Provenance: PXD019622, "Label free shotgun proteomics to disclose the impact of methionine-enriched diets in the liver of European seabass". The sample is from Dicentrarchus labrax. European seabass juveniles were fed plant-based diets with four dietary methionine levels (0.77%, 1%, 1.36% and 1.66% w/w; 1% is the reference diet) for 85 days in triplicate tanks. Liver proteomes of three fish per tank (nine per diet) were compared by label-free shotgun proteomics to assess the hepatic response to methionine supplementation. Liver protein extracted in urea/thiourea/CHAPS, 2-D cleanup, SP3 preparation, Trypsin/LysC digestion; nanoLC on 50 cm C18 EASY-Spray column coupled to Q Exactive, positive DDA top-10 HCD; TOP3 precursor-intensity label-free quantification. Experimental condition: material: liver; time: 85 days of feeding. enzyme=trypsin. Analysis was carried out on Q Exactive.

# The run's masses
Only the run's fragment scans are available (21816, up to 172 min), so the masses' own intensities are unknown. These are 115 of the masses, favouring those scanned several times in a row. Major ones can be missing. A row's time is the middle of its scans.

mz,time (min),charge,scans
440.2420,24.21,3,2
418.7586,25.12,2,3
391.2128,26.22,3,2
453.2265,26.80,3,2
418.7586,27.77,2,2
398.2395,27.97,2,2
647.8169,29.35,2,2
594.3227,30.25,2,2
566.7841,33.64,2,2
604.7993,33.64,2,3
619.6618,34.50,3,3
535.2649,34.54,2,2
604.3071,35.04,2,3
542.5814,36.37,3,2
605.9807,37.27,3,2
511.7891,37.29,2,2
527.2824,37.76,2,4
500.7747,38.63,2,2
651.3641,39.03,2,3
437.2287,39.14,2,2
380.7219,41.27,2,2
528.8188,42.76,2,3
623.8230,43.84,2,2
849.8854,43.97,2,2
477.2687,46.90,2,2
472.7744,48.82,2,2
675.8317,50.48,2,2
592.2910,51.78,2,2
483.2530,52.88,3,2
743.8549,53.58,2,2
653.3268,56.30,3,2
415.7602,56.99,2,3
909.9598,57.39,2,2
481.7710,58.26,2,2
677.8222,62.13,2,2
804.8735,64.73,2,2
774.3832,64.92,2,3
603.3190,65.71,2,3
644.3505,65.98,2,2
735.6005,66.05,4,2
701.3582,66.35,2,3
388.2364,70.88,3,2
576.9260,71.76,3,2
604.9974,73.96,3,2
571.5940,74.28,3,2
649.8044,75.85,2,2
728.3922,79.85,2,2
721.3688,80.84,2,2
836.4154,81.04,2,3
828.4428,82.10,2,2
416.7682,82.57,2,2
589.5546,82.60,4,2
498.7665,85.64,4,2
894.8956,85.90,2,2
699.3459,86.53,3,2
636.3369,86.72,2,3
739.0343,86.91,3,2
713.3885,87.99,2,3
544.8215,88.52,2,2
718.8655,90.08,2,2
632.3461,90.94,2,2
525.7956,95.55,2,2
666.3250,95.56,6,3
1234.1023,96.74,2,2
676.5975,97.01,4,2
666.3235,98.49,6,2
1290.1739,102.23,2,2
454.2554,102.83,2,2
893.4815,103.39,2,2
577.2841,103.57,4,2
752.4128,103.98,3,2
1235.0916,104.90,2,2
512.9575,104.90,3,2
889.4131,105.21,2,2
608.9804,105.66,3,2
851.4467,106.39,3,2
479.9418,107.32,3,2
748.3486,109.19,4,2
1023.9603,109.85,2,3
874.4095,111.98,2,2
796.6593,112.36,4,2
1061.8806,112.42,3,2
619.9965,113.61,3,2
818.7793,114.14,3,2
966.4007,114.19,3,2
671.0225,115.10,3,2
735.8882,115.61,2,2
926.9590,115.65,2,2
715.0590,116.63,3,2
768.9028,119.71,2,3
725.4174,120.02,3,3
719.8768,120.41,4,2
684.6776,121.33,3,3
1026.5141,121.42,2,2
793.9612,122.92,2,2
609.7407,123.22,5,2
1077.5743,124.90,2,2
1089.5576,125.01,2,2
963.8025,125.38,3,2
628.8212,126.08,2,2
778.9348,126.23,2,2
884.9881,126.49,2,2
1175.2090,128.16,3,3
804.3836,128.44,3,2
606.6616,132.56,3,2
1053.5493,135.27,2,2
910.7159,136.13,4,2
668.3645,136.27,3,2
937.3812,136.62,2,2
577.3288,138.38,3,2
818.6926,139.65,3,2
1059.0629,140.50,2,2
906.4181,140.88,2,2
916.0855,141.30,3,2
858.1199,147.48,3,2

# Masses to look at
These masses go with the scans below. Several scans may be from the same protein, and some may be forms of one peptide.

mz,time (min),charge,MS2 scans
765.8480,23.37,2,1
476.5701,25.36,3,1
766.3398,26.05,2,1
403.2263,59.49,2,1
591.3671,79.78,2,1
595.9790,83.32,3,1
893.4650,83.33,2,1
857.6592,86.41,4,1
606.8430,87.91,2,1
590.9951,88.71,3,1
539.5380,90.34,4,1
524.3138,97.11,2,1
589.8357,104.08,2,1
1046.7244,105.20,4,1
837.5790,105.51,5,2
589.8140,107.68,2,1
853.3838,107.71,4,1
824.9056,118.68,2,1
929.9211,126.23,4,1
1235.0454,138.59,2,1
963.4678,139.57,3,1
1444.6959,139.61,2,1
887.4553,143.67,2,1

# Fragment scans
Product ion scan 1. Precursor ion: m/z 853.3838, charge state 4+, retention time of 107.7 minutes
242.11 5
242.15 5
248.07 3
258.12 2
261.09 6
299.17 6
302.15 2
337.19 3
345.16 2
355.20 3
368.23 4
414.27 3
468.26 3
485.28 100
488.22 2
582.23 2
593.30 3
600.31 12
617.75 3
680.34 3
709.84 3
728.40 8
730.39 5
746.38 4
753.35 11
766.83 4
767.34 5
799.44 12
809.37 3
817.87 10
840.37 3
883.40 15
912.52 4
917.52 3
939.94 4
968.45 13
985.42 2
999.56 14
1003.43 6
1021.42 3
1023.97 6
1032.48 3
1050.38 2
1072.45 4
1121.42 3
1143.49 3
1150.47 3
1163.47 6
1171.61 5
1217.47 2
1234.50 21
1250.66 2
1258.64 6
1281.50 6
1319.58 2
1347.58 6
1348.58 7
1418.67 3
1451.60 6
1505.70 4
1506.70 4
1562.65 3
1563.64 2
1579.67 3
What each peak is: 242.15 int. LQ, 248.07 int. SC(cam), 261.09 int. ME, 299.17 int. LQG, 302.15 int. GLM, 345.16 int. C(cam)AL, 468.26 y4-17, 485.28 y4, 582.23 b9^2+, 593.30 b5, 600.31 y5, 617.75 b10^2+, 680.34 b6, 709.84 y13^2+, 728.40 y6, 753.35 y14^2+, 766.83 b13^2+, 767.34 b13^2+ isotope, 799.44 y7, 817.87 y15^2+, 840.37 b7, 883.40 y16^2+, 912.52 y8, 939.94 y17^2+, 968.45 y18^2+, 985.42 b8-18, 999.56 y9, 1003.43 b8, 1023.97 y19-17^2+, 1032.48 y19^2+, 1163.47 b9, 1171.61 y11, 1217.47 b10-17, 1234.50 b10, 1258.64 y12, 1319.58 a11, 1347.58 b11, 1348.58 b11 isotope, 1418.67 y13, 1505.70 y14, 1506.70 y14 isotope
Plausible peptides:
  LDNLHSC(cam)YC(cam)ALQGLMESC(cam)SGDSLAKDPNVR, probability 0.99

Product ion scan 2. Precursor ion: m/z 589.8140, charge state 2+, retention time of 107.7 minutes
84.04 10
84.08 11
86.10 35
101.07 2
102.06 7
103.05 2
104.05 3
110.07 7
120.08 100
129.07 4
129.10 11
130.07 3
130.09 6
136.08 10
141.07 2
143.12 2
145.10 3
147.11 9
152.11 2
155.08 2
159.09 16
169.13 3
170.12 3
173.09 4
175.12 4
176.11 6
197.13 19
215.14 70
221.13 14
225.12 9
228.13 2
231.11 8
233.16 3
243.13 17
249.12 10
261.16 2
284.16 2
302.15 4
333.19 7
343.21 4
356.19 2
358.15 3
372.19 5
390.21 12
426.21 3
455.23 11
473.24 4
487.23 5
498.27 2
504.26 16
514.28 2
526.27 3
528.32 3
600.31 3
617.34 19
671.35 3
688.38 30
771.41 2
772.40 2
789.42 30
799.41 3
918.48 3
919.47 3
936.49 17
What each peak is: 84.04 imm. E-18, 84.08 imm. K-17, 86.10 imm. L/I, 102.06 a1, 120.08 imm. F, 129.10 y1-18, 130.09 y1-17, 145.10 int. TA-28, 147.11 y1, 155.08 int. TA-18, 159.09 imm. W, 173.09 int. TA, 215.14 a2, 221.13 int. FT-28, 225.12 b2-18, 228.13 int. LN, 231.11 int. FT-18, 233.16 int. LF-28, 243.13 b2, 249.12 int. FT, 261.16 int. LF, 333.19 y2, 356.19 int. ALNG, 358.15 int. NGW, 372.19 b3-18, 390.21 y3, 473.24 b4-18, 487.23 y4-17, 504.26 y4, 600.31 y5-17, 617.34 y5, 671.35 y6-17, 688.38 y6, 918.48 y8-18, 919.47 y8-17, 936.49 y8
Plausible peptides:
  ELFTALNGWK, probability 0.99

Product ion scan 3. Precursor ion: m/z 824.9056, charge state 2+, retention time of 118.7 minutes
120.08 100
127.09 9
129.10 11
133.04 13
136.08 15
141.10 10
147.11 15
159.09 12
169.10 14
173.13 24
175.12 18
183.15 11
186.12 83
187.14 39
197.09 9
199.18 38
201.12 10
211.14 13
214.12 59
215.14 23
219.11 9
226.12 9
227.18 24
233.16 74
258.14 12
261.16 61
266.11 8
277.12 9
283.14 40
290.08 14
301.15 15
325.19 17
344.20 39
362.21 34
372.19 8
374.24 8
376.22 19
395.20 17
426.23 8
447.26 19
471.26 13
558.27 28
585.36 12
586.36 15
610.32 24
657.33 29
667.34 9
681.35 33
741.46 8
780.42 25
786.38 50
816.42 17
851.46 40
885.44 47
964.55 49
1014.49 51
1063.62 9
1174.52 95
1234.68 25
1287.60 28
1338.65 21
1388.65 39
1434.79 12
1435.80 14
What each peak is: 120.08 imm. F, 133.04 imm. C(cam), 136.08 imm. Y, 175.12 y1, 187.14 int. LT-28, 215.14 int. LT, 233.16 a2, 261.16 b2, 290.08 int. C(cam)E, 344.20 b3-18, 362.21 b3, 395.20 y3, 558.27 y4, 657.33 y5, 786.38 y6, 885.44 y7, 1014.49 y8, 1174.52 y9, 1287.60 y10, 1388.65 y11
Plausible peptides:
  FLTLC(cam)EVEVYGYR, probability 0.99
Likely interfering peptide: NVSLGNVLAVAYATQK, charge 2, m/z 824.46; its peaks: 147.11 y1, 214.12 b2, 301.15 b3, 376.22 y3, 447.26 y4, 471.26 b5, 610.32 y5, 681.35 y6, 780.42 y7, 851.46 y8, 964.55 y9, 1063.62 y10, 1234.68 y12, 1434.79 y14

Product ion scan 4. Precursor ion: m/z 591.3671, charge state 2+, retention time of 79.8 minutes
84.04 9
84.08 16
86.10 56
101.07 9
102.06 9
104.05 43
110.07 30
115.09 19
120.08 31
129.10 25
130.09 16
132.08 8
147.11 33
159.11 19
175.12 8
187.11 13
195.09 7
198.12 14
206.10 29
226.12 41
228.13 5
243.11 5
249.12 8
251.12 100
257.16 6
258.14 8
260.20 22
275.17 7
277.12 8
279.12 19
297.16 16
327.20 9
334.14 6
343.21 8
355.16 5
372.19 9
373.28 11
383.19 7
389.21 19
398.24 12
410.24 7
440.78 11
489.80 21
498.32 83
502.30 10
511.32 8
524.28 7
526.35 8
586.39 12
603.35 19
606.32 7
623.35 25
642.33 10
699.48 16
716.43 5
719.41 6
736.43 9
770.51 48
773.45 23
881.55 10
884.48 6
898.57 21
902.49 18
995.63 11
What each peak is: 84.04 imm. Q-17, 84.08 imm. K-17, 86.10 imm. L/I, 101.07 imm. Q, 129.10 y1-18, 130.09 y1-17, 147.11 y1, 159.11 a2, 187.11 b2, 260.20 y2, 297.16 int. PQA, 327.20 int. LNV, 373.28 y3, 398.24 int. ALNV, 410.24 int. PQAL, 489.80 y9-17^2+, 498.32 y9^2+, 524.28 int. PQALN, 586.39 y5, 623.35 int. PQALNV, 699.48 y6, 770.51 y7, 881.55 y8-17, 898.57 y8, 995.63 y9
Plausible peptides:
  VSPQALNVIIK, probability 0.99

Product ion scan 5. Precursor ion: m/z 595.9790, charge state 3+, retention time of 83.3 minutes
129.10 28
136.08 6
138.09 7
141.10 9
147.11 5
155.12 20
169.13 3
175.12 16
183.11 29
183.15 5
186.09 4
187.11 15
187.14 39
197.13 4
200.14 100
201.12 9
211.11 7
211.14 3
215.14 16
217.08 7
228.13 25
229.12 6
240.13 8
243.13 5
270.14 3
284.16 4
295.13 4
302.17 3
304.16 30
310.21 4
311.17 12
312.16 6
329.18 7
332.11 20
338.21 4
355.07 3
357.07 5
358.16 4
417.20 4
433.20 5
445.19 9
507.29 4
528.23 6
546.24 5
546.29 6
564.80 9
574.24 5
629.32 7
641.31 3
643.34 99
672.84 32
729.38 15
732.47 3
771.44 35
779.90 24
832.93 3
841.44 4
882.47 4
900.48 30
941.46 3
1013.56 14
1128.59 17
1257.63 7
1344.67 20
What each peak is: 175.12 y1, 183.11 int. LS-18, 183.15 int. PL-28, 187.14 int. LT-28, 197.13 int. LT-18, 200.14 a2, 201.12 int. LS, 211.11 b2-17, 211.14 int. PL, 215.14 int. LT, 217.08 int. SE, 228.13 b2, 229.12 int. DL, 243.13 int. LE, 284.16 int. TLS-18, 302.17 int. TLS, 304.16 y2, 311.17 b3-18, 312.16 b3-17, 329.18 b3, 332.11 int. SED, 358.16 int. EDL, 433.20 y3, 445.19 int. LSED, 507.29 y8^2+, 546.29 y4, 564.80 y9^2+, 629.32 y10^2+, 641.31 b6-17, 643.34 y5, 672.84 y11^2+, 729.38 y12^2+, 771.44 y6, 779.90 y13^2+, 882.47 y7-18, 900.48 y7, 1013.56 y8, 1128.59 y9, 1257.63 y10, 1344.67 y11
Plausible peptides:
  NLTLSEDLEKPLEER, probability 0.99

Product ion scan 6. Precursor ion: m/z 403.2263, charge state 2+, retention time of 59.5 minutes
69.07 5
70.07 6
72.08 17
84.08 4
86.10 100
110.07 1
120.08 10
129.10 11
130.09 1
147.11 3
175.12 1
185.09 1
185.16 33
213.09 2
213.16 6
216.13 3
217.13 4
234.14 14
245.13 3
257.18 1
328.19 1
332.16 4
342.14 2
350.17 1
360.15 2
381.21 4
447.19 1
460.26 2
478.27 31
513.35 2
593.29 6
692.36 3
What each peak is: 70.07 imm. P, 72.08 imm. V, 84.08 imm. K-17, 86.10 imm. L/I, 120.08 imm. F, 129.10 y1-18, 130.09 y1-17, 147.11 y1, 185.09 int. DP-28, 185.16 a2, 213.09 int. DP, 213.16 b2, 216.13 y2-18, 217.13 int. PF-28, 234.14 y2, 245.13 int. PF, 328.19 b3, 332.16 int. PFS, 360.15 int. DPF, 381.21 y3, 447.19 int. DPFS, 460.26 y4-18, 478.27 y4, 593.29 y5, 692.36 y6
Plausible peptides:
  IVDPFSK, probability 0.99

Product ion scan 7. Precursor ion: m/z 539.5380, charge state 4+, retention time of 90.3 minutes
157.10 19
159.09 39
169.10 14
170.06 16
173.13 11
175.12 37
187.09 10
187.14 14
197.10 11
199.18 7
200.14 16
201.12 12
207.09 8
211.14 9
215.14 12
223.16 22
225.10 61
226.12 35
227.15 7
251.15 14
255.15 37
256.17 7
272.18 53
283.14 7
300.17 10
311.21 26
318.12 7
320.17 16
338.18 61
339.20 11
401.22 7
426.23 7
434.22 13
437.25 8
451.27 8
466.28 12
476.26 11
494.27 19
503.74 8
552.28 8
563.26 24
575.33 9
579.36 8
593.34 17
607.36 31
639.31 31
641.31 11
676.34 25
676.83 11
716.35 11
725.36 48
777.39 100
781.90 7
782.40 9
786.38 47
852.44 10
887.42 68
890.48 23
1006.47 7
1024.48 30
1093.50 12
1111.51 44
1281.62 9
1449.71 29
What each peak is: 157.10 b2, 175.12 y1, 226.12 int. PAG, 256.17 b3, 320.17 int. ISH-18, 338.18 int. ISH, 339.20 int. IPAG, 426.23 int. PAGIS, 437.25 int. VISH, 451.27 int. ISHI, 503.74 y8-18^2+, 552.28 y4, 575.33 b6-18, 593.34 b6, 639.31 y5, 641.31 y11^2+, 676.83 y12^2+, 716.35 y13-18^2+, 725.36 y13^2+, 781.90 y14^2+, 782.40 y14^2+ isotope, 786.38 y6, 887.42 y7, 1006.47 y8-18, 1024.48 y8, 1093.50 y9-18, 1111.51 y9, 1281.62 y11, 1449.71 y13
Plausible peptides:
  VGVISHIPAGISHTFSFTER, probability 0.99

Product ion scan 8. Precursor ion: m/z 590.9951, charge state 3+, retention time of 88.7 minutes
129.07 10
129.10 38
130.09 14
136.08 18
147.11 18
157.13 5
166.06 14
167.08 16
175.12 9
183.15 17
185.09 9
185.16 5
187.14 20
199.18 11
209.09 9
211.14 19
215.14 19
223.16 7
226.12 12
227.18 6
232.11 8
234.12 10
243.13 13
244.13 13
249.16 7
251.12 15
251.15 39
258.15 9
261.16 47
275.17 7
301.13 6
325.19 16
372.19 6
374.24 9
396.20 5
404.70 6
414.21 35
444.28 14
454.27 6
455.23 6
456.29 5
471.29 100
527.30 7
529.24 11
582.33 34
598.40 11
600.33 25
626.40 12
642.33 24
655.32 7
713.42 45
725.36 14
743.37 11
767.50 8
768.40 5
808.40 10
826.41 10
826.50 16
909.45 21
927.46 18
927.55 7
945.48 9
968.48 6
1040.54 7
What each peak is: 129.10 y1-18, 130.09 y1-17, 136.08 imm. Y, 147.11 y1, 183.15 int. PI-28, 187.14 int. TL-28, 199.18 int. LI-28, 211.14 int. PI, 215.14 int. TL, 223.16 a2, 227.18 int. LI, 243.13 int. IE, 244.13 y2-17, 251.15 b2, 261.16 y2, 301.13 int. HY, 325.19 int. PIN, 372.19 b6^2+, 374.24 y3, 396.20 b3-18, 414.21 b3, 454.27 y4-17, 471.29 y4, 527.30 b4, 529.24 int. HYLD, 582.33 y5-18, 600.33 y5, 642.33 b5, 713.42 y6, 725.36 b6-18, 743.37 b6, 826.41 b7-18, 826.50 y7, 927.46 b8-18, 927.55 y8, 945.48 b8, 1040.54 b9-18
Plausible peptides:
  IHYLDTTTLIEPINK, probability 0.99

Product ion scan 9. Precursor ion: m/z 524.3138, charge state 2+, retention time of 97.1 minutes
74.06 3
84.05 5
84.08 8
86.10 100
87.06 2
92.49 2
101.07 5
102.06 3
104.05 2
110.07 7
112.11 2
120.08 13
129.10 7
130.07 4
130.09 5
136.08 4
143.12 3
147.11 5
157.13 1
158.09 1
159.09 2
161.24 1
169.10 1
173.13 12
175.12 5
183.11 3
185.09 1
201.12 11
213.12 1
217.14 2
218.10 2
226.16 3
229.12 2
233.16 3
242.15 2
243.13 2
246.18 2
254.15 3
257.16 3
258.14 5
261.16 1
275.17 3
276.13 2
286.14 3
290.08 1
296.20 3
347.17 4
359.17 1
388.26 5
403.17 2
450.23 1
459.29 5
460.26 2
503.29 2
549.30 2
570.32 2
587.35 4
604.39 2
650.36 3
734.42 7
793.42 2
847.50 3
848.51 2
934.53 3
What each peak is: 84.05 imm. Q-17, 84.08 imm. K-17, 86.10 imm. L/I, 101.07 imm. Q, 120.08 imm. F, 129.10 y1-18, 130.09 y1-17, 147.11 y1, 173.13 a2, 183.11 b2-18, 201.12 b2, 233.16 int. LF-28, 242.15 int. LQ, 257.16 y2-18, 258.14 y2-17, 261.16 int. LF, 275.17 y2, 276.13 int. FQ, 296.20 b3-18, 347.17 int. FQA, 388.26 y3, 459.29 y4, 460.26 int. LFQA, 570.32 y5-17, 587.35 y5, 734.42 y6, 847.50 y7, 934.53 y8
Plausible peptides:
  ISLFQALQK, probability 0.99

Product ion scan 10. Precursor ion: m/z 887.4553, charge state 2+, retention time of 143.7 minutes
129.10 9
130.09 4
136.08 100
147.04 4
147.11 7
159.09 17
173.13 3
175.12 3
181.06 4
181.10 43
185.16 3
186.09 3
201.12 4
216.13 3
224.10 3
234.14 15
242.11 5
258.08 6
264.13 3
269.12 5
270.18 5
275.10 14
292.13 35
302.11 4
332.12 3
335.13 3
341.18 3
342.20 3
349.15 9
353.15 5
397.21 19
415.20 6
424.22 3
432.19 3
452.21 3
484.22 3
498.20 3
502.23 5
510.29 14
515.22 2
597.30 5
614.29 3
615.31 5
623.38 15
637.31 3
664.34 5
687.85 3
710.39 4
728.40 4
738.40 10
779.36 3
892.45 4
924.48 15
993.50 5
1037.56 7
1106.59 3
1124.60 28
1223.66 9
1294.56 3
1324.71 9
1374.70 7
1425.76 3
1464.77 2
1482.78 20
What each peak is: 129.10 y1-18, 130.09 y1-17, 136.08 imm. Y, 147.11 y1, 159.09 imm. W, 173.13 int. TV-28, 186.09 int. QG, 201.12 int. TV, 216.13 y2-18, 234.14 y2, 264.13 a2, 275.10 b2-17, 292.13 b2, 302.11 int. WD, 332.12 b3-17, 342.20 int. DLL, 349.15 b3, 397.21 y3, 415.20 int. LWD, 432.19 b4-18, 502.23 int. SLWD, 510.29 y4, 623.38 y5, 738.40 y6, 924.48 y7, 1037.56 y8, 1106.59 y9-18, 1124.60 y9, 1223.66 y10, 1324.71 y11, 1425.76 y12, 1464.77 y13-18, 1482.78 y13
Plausible peptides:
  YQGTTVSLWDLLYSK, probability 0.99

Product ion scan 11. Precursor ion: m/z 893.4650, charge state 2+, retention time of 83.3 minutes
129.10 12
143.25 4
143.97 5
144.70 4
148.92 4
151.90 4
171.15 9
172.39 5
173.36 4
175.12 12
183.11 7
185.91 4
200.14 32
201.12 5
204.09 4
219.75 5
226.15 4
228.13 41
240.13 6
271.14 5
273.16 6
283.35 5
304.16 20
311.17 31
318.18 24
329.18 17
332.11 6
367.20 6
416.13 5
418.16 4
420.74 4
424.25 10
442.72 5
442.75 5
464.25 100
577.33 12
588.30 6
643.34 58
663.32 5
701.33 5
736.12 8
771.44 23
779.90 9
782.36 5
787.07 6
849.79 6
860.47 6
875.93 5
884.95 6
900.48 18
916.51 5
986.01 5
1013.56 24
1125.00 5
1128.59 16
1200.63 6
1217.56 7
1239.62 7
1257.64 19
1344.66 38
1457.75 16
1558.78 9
Same neutral mass as scan 5, at another charge and at about the same time. Recurring here: scan 5's y5, y6, y7, y8, y9, y10, y11 and y13^2+.
What each peak is: 175.12 y1, 183.11 int. LS-18, 200.14 a2, 201.12 int. LS, 226.15 int. KP, 228.13 b2, 304.16 y2, 311.17 b3-18, 329.18 b3, 332.11 int. SED, 424.25 b4-18, 643.34 y5, 771.44 y6, 779.90 y13^2+, 884.95 prec-17^2+, 900.48 y7, 1013.56 y8, 1128.59 y9, 1239.62 y10-18, 1257.64 y10, 1344.66 y11, 1457.75 y12, 1558.78 y13
Plausible peptides:
  NLTLSEDLEKPLEER, probability 0.99

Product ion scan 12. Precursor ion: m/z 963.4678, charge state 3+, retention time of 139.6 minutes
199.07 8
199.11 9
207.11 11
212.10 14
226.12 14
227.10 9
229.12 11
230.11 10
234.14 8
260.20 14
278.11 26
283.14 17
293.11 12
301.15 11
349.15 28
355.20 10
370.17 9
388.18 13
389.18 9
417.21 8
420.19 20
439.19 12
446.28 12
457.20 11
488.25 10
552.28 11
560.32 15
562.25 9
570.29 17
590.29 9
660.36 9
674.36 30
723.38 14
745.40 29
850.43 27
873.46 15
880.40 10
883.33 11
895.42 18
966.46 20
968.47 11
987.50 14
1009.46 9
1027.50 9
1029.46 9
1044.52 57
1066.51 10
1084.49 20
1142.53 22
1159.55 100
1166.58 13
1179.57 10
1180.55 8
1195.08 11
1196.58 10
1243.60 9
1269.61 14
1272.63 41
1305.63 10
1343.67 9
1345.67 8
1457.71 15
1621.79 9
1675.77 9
What each peak is: 212.10 int. TQ-18, 229.12 int. ID, 230.11 int. TQ, 260.20 y2, 278.11 int. YN, 283.14 b3-18, 293.11 int. YE, 301.15 b3, 349.15 int. AYN, 370.17 b4-18, 388.18 b4, 420.19 int. AYNA, 446.28 y3, 457.20 b5-18, 560.32 y4, 570.29 b6-18, 674.36 y5, 745.40 y6, 873.46 y7, 880.40 b8, 987.50 y8, 1009.46 b9-18, 1027.50 y9-17, 1044.52 y9, 1084.49 b10, 1142.53 y10-17, 1159.55 y10, 1179.57 b11-18, 1180.55 b11-17, 1272.63 y11, 1343.67 y12, 1457.71 y13
Plausible peptides:
  ATQSSLYEFGIAYNAIDGNQANNWIK, probability 0.99

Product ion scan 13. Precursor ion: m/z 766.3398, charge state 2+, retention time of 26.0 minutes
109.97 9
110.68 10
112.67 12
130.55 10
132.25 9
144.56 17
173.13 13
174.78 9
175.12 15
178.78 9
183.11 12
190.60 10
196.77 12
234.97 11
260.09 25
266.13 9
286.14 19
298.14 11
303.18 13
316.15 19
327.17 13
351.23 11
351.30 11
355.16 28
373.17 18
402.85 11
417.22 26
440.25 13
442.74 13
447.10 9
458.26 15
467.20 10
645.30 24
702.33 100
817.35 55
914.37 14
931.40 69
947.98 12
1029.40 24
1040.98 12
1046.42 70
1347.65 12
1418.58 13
What each peak is: 175.12 y1, 260.09 int. GDS, 286.14 b3, 298.14 int. DSL-18, 303.18 y2, 316.15 int. DSL, 355.16 b4-18, 373.17 b4, 417.22 y3, 645.30 y5, 702.33 y6, 817.35 y7, 914.37 y8-17, 931.40 y8, 1029.40 y9-17, 1046.42 y9, 1418.58 y13
Plausible peptides:
  IGDSLDNN(deam)GNNNQR, probability 0.99

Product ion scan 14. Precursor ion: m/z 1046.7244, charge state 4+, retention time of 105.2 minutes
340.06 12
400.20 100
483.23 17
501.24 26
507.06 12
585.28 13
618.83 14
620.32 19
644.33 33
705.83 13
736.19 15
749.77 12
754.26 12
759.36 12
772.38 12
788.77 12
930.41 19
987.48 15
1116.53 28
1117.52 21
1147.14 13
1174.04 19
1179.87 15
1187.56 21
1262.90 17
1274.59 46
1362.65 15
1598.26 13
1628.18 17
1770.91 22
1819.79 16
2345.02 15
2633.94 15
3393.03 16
What each peak is: 400.20 b3, 483.23 b4-18, 501.24 b4, 585.28 y9-18^2+, 644.33 y4, 987.48 y7, 1187.56 y9, 1274.59 y10
Plausible peptides:
  YVHTFGAAYSAIDGNRDPVFDAGSC(cam)THSAEQTNPWWR, probability 0.60

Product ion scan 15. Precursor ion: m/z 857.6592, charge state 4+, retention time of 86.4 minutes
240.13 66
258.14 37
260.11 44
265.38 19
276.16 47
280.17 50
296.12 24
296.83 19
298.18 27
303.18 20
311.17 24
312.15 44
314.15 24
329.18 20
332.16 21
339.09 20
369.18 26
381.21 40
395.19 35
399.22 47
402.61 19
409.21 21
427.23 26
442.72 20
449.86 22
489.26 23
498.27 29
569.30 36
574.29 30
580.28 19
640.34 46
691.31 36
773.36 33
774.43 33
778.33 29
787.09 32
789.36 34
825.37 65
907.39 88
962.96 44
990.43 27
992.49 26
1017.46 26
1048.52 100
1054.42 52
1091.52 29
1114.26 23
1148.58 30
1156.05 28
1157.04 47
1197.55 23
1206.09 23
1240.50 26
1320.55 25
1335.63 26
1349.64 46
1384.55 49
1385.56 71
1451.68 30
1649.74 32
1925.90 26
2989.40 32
What each peak is: no assignments
Plausible peptides: no confident match

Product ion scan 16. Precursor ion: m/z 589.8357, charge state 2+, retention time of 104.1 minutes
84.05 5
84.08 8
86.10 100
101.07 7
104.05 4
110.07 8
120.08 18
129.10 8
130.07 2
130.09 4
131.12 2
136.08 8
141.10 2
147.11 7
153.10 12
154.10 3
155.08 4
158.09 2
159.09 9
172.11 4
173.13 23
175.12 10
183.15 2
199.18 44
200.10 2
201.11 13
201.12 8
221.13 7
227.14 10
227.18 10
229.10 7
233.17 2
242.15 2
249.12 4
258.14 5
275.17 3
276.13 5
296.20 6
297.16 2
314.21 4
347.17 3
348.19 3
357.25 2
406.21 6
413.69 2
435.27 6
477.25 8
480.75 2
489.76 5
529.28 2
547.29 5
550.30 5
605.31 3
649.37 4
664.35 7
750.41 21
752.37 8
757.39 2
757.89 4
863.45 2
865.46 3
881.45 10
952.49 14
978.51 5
What each peak is: 84.05 imm. Q-17, 84.08 imm. K-17, 86.10 imm. L/I, 101.07 imm. Q, 104.05 imm. M, 120.08 imm. F, 129.10 y1-18, 130.09 y1-17, 147.11 y1, 172.11 int. QA-28, 173.13 int. IS-28, 199.18 a2, 200.10 int. QA, 201.12 int. IS, 227.18 b2, 258.14 y2-17, 275.17 y2, 276.13 int. FQ, 296.20 b3-18, 314.21 b3, 347.17 int. FQA, 348.19 int. SLF, 406.21 y3, 477.25 y4, 605.31 y5, 752.37 y6, 865.46 y7, 952.49 y8
Plausible peptides:
  IISLFQAMQK, probability 0.99

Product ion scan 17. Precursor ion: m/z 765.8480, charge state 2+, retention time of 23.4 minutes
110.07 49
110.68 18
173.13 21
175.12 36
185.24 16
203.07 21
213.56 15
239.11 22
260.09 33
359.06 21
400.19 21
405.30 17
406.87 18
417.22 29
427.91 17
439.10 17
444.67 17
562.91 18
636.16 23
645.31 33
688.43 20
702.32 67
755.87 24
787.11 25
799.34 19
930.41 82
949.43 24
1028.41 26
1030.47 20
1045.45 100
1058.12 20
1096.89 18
Compared with scan 13, the neutral mass is about 0.98 Da lighter. Shared peaks include that scan's y1, y3, y5 and y6. Moved by the same mass: that scan's y8 to 930.41, y9 to 1045.45.
What each peak is: 175.12 y1, 203.07 int. DS, 260.09 int. GDS, 400.19 y3-17, 417.22 y3, 645.31 y5, 702.32 y6, 799.34 y7-17, 930.41 y8, 1028.41 y9-17, 1045.45 y9
Plausible peptides:
  IGDSLDNNGNNNQR, probability 0.90

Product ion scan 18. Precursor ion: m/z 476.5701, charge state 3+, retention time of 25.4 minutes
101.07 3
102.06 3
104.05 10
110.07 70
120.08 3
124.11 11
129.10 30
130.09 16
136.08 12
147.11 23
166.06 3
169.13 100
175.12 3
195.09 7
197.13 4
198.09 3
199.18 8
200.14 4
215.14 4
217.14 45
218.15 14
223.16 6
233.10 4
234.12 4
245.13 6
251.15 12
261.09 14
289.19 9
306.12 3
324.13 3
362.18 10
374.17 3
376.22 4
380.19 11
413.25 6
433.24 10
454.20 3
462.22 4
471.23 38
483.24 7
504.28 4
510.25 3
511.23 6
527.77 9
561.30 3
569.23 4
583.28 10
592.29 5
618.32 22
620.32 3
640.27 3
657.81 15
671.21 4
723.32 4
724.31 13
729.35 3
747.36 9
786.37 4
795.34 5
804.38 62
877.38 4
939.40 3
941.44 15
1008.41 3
What each peak is: 102.06 imm. E, 104.05 imm. M, 110.07 imm. H, 129.10 y1-18, 130.09 y1-17, 147.11 y1, 195.09 int. HG, 200.14 y2-18, 217.14 a2, 218.15 y2, 223.16 int. LH-28, 233.10 int. ME-28, 245.13 b2, 251.15 int. LH, 261.09 int. ME, 289.19 y3, 306.12 int. HGE-18, 324.13 int. HGE, 362.18 int. ELH-18, 374.17 b3, 376.22 y4, 380.19 int. ELH, 433.24 y5, 462.22 y11-18^2+, 471.23 y11^2+, 504.28 y6, 511.23 int. MELH, 527.77 y12^2+, 561.30 y7, 583.28 y13-18^2+, 592.29 y13^2+, 618.32 y8, 657.81 y14^2+, 729.35 y9-18, 747.36 y9, 786.37 y10-18, 804.38 y10, 941.44 y11
Plausible peptides:
  LMELHGEGGAGSAAK, probability 0.99

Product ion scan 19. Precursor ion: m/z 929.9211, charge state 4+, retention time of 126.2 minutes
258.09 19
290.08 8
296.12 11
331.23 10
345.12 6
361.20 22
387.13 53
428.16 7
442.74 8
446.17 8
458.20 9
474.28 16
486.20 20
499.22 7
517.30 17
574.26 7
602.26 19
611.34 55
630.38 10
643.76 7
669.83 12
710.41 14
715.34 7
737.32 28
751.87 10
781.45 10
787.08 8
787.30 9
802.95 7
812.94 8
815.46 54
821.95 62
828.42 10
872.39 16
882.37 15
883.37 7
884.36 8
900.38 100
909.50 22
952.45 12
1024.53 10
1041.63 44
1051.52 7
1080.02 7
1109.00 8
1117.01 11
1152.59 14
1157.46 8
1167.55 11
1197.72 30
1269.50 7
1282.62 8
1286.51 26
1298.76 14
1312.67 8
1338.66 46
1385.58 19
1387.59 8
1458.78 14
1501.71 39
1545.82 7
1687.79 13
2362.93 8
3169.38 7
What each peak is: 258.09 int. PC(cam), 290.08 int. C(cam)E, 361.20 y2, 387.13 int. PC(cam)E, 474.28 y3, 486.20 int. PC(cam)EV, 499.22 b8^2+, 611.34 y4, 643.76 b10^2+, 669.83 y11^2+, 710.41 y5, 737.32 b6, 781.45 y6, 872.39 a7, 882.37 b7-18, 883.37 b7-17, 884.36 b7-17 isotope, 900.38 b7, 909.50 y7, 1024.53 y8, 1117.01 y18^2+, 1152.59 y9, 1157.46 b9, 1286.51 b10, 1338.66 y11, 1385.58 b11, 1501.71 y12, 1687.79 y13
Plausible peptides:
  LHQDQDYPC(cam)EVVGSWNTWYGEQDQAVHLWR, probability 0.99

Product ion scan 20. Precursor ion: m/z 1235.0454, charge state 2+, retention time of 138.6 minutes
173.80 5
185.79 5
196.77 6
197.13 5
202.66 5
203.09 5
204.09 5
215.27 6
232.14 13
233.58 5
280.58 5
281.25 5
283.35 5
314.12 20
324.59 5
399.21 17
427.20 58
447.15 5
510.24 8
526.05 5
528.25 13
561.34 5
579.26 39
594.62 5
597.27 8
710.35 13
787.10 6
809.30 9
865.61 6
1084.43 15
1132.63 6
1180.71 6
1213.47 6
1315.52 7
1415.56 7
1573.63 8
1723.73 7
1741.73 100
What each peak is: 232.14 y2, 314.12 b3, 399.21 a4, 427.20 b4, 510.24 b5-18, 528.25 b5, 597.27 b6-18, 710.35 b7-18, 809.30 y7, 1084.43 y9, 1213.47 y10, 1415.56 y12, 1573.63 y14, 1723.73 y16-18, 1741.73 y16
Plausible peptides:
  C(pyrocam)AVITSIPASATTEFQC(cam)NGMDGR, probability 0.40

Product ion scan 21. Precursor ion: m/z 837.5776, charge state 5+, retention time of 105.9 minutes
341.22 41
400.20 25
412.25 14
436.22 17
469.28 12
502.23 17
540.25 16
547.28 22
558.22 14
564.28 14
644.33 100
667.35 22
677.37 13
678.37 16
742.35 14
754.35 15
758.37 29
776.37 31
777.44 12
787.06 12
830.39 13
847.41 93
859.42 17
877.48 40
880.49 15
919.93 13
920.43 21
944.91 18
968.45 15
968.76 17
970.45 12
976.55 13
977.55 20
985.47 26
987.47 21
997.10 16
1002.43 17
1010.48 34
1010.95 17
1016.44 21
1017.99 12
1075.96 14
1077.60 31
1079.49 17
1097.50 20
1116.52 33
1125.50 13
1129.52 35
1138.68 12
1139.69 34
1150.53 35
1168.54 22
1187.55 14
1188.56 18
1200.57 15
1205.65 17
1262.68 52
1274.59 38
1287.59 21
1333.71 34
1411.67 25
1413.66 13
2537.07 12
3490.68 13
What each peak is: 400.20 b3, 540.25 b10-18^2+, 547.28 y3, 644.33 y4, 758.37 y5, 776.37 b7, 847.41 b8, 859.42 y6, 919.93 b17^2+, 920.43 b17^2+ isotope, 968.45 b18^2+, 970.45 y7-17, 987.47 y7, 1010.48 b9, 1017.99 b19^2+, 1079.49 b10-18, 1097.50 b10, 1116.52 y8, 1150.53 b11-18, 1168.54 b11, 1187.55 y9, 1188.56 y9 isotope, 1274.59 y10, 1411.67 y11
Plausible peptides:
  YVHTFGAAYSAIDGNRDPVFDAGSC(cam)THSAEQTNPWWR, probability 0.99

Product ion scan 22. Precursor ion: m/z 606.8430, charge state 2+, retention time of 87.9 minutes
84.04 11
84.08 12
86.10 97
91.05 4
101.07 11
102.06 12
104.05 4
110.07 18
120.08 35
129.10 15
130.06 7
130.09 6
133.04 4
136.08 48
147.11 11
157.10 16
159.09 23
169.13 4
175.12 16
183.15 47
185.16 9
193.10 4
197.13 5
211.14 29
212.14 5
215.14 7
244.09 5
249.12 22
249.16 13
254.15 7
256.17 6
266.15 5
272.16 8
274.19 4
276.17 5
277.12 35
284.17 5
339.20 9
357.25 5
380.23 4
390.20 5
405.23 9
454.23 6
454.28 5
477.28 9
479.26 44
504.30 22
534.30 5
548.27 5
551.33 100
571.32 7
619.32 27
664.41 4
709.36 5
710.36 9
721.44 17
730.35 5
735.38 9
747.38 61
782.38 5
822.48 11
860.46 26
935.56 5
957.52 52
What each peak is: 84.04 imm. Q-17, 86.10 imm. L/I, 101.07 imm. Q, 104.05 imm. M, 129.10 a2, 157.10 b2, 175.12 y1, 254.15 int. GVP, 256.17 b3, 274.19 y2, 339.20 int. PLQ, 405.23 y3, 454.23 int. PLQD, 479.26 y8^2+, 504.30 y4, 619.32 y5, 730.35 y6-17, 747.38 y6, 860.46 y7, 957.52 y8
Plausible peptides:
  VGVPLQDVMVR, probability 0.99

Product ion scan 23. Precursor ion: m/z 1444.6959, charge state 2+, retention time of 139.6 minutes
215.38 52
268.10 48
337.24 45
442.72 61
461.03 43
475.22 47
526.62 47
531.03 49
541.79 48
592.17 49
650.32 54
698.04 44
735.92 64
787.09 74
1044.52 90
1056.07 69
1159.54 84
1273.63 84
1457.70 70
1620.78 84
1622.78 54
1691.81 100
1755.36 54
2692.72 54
The same neutral mass as scan 12, at another charge and at about the same time. The peaks in common include scan 12's y9, y10 and y13.
What each peak is: 475.22 b5, 1044.52 y9, 1159.54 y10, 1457.70 y13, 1620.78 y14, 1691.81 y15
Plausible peptides:
  ATQSSLYEFGIAYNAIDGNQANNWIK, probability 0.60

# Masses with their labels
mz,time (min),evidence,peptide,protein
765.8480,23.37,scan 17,IGDSLDNNGNNNQR,Fucose binding lectin (B5AXH0)
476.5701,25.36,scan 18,LMELHGEGGAGSAAK,RPS3A
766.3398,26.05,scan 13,IGDSLDNN(deam)GNNNQR,Fucose binding lectin (B5AXH0)
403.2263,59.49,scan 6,IVDPFSK,RPS3A
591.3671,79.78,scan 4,VSPQALNVIIK,gca
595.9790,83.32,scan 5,NLTLSEDLEKPLEER,eif5
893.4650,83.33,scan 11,NLTLSEDLEKPLEER,eif5
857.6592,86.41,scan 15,unassigned,-
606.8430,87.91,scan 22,VGVPLQDVMVR,dnpep
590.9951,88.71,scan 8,IHYLDTTTLIEPINK,crk
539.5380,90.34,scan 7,VGVISHIPAGISHTFSFTER,Fucose binding lectin (B5AXH0)
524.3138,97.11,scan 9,ISLFQALQK,Epiplakin (A0A8P4G257)
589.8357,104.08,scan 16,IISLFQAMQK,Epiplakin (A0A8P4G257)
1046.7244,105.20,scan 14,YVHTFGAAYSAIDGNRDPVFDAGSC(cam)THSAEQTNPWWR (uncertain),"Fucose binding lectin (B5AXH0), if the peptide is right"
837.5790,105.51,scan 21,YVHTFGAAYSAIDGNRDPVFDAGSC(cam)THSAEQTNPWWR,Fucose binding lectin (B5AXH0)
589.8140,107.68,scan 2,ELFTALNGWK,gca
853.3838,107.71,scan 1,LDNLHSC(cam)YC(cam)ALQGLMESC(cam)SGDSLAKDPNVR,dnpep
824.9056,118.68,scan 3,FLTLC(cam)EVEVYGYR,Fucose binding lectin (B5AXH0)
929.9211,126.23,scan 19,LHQDQDYPC(cam)EVVGSWNTWYGEQDQAVHLWR,Nipsnap homolog 1 (C. elegans) (A0A8C4F6L0)
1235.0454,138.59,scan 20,C(pyrocam)AVITSIPASATTEFQC(cam)NGMDGR (only a guess),"Fucose binding lectin (B5AXH0), if the peptide is right"
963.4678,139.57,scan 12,ATQSSLYEFGIAYNAIDGNQANNWIK,Fucose binding lectin (B5AXH0)
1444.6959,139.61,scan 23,ATQSSLYEFGIAYNAIDGNQANNWIK (uncertain),"Fucose binding lectin (B5AXH0), if the peptide is right"
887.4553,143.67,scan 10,YQGTTVSLWDLLYSK,Epiplakin (A0A8P4G257)

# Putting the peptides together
- Scans 1 and 22: 2 peptides of Aspartyl aminopeptidase (dnpep, A0A8C4I9X2). These scans cover residues 294-323 and 428-438 of its 505 residues.
- Scans 2 and 4: 2 peptides of Grancalcin (gca, A0A8P4KTW0). These scans cover residues 145-154 and 184-194 of its 246 residues.
- Scans 3, 7, 12, 13, 17 and 21: 5 peptides of Fucose binding lectin (B5AXH0). These scans cover residues 36-72, 118-137, 153-165, 178-203 and 249-262 of its 311 residues. Scans 14, 20 and 23 may belong here too.
- Scans 6 and 18: 2 peptides of Small ribosomal subunit protein eS1 (RPS3A, A0A8C4I3I6). These scans cover residues 21-27 and 228-242 of its 266 residues.
- Scans 9, 10 and 16: 3 peptides of Epiplakin (A0A8P4G257). These scans cover residues 669-678, 996-1004 and 1540-1554 of its 3775 residues.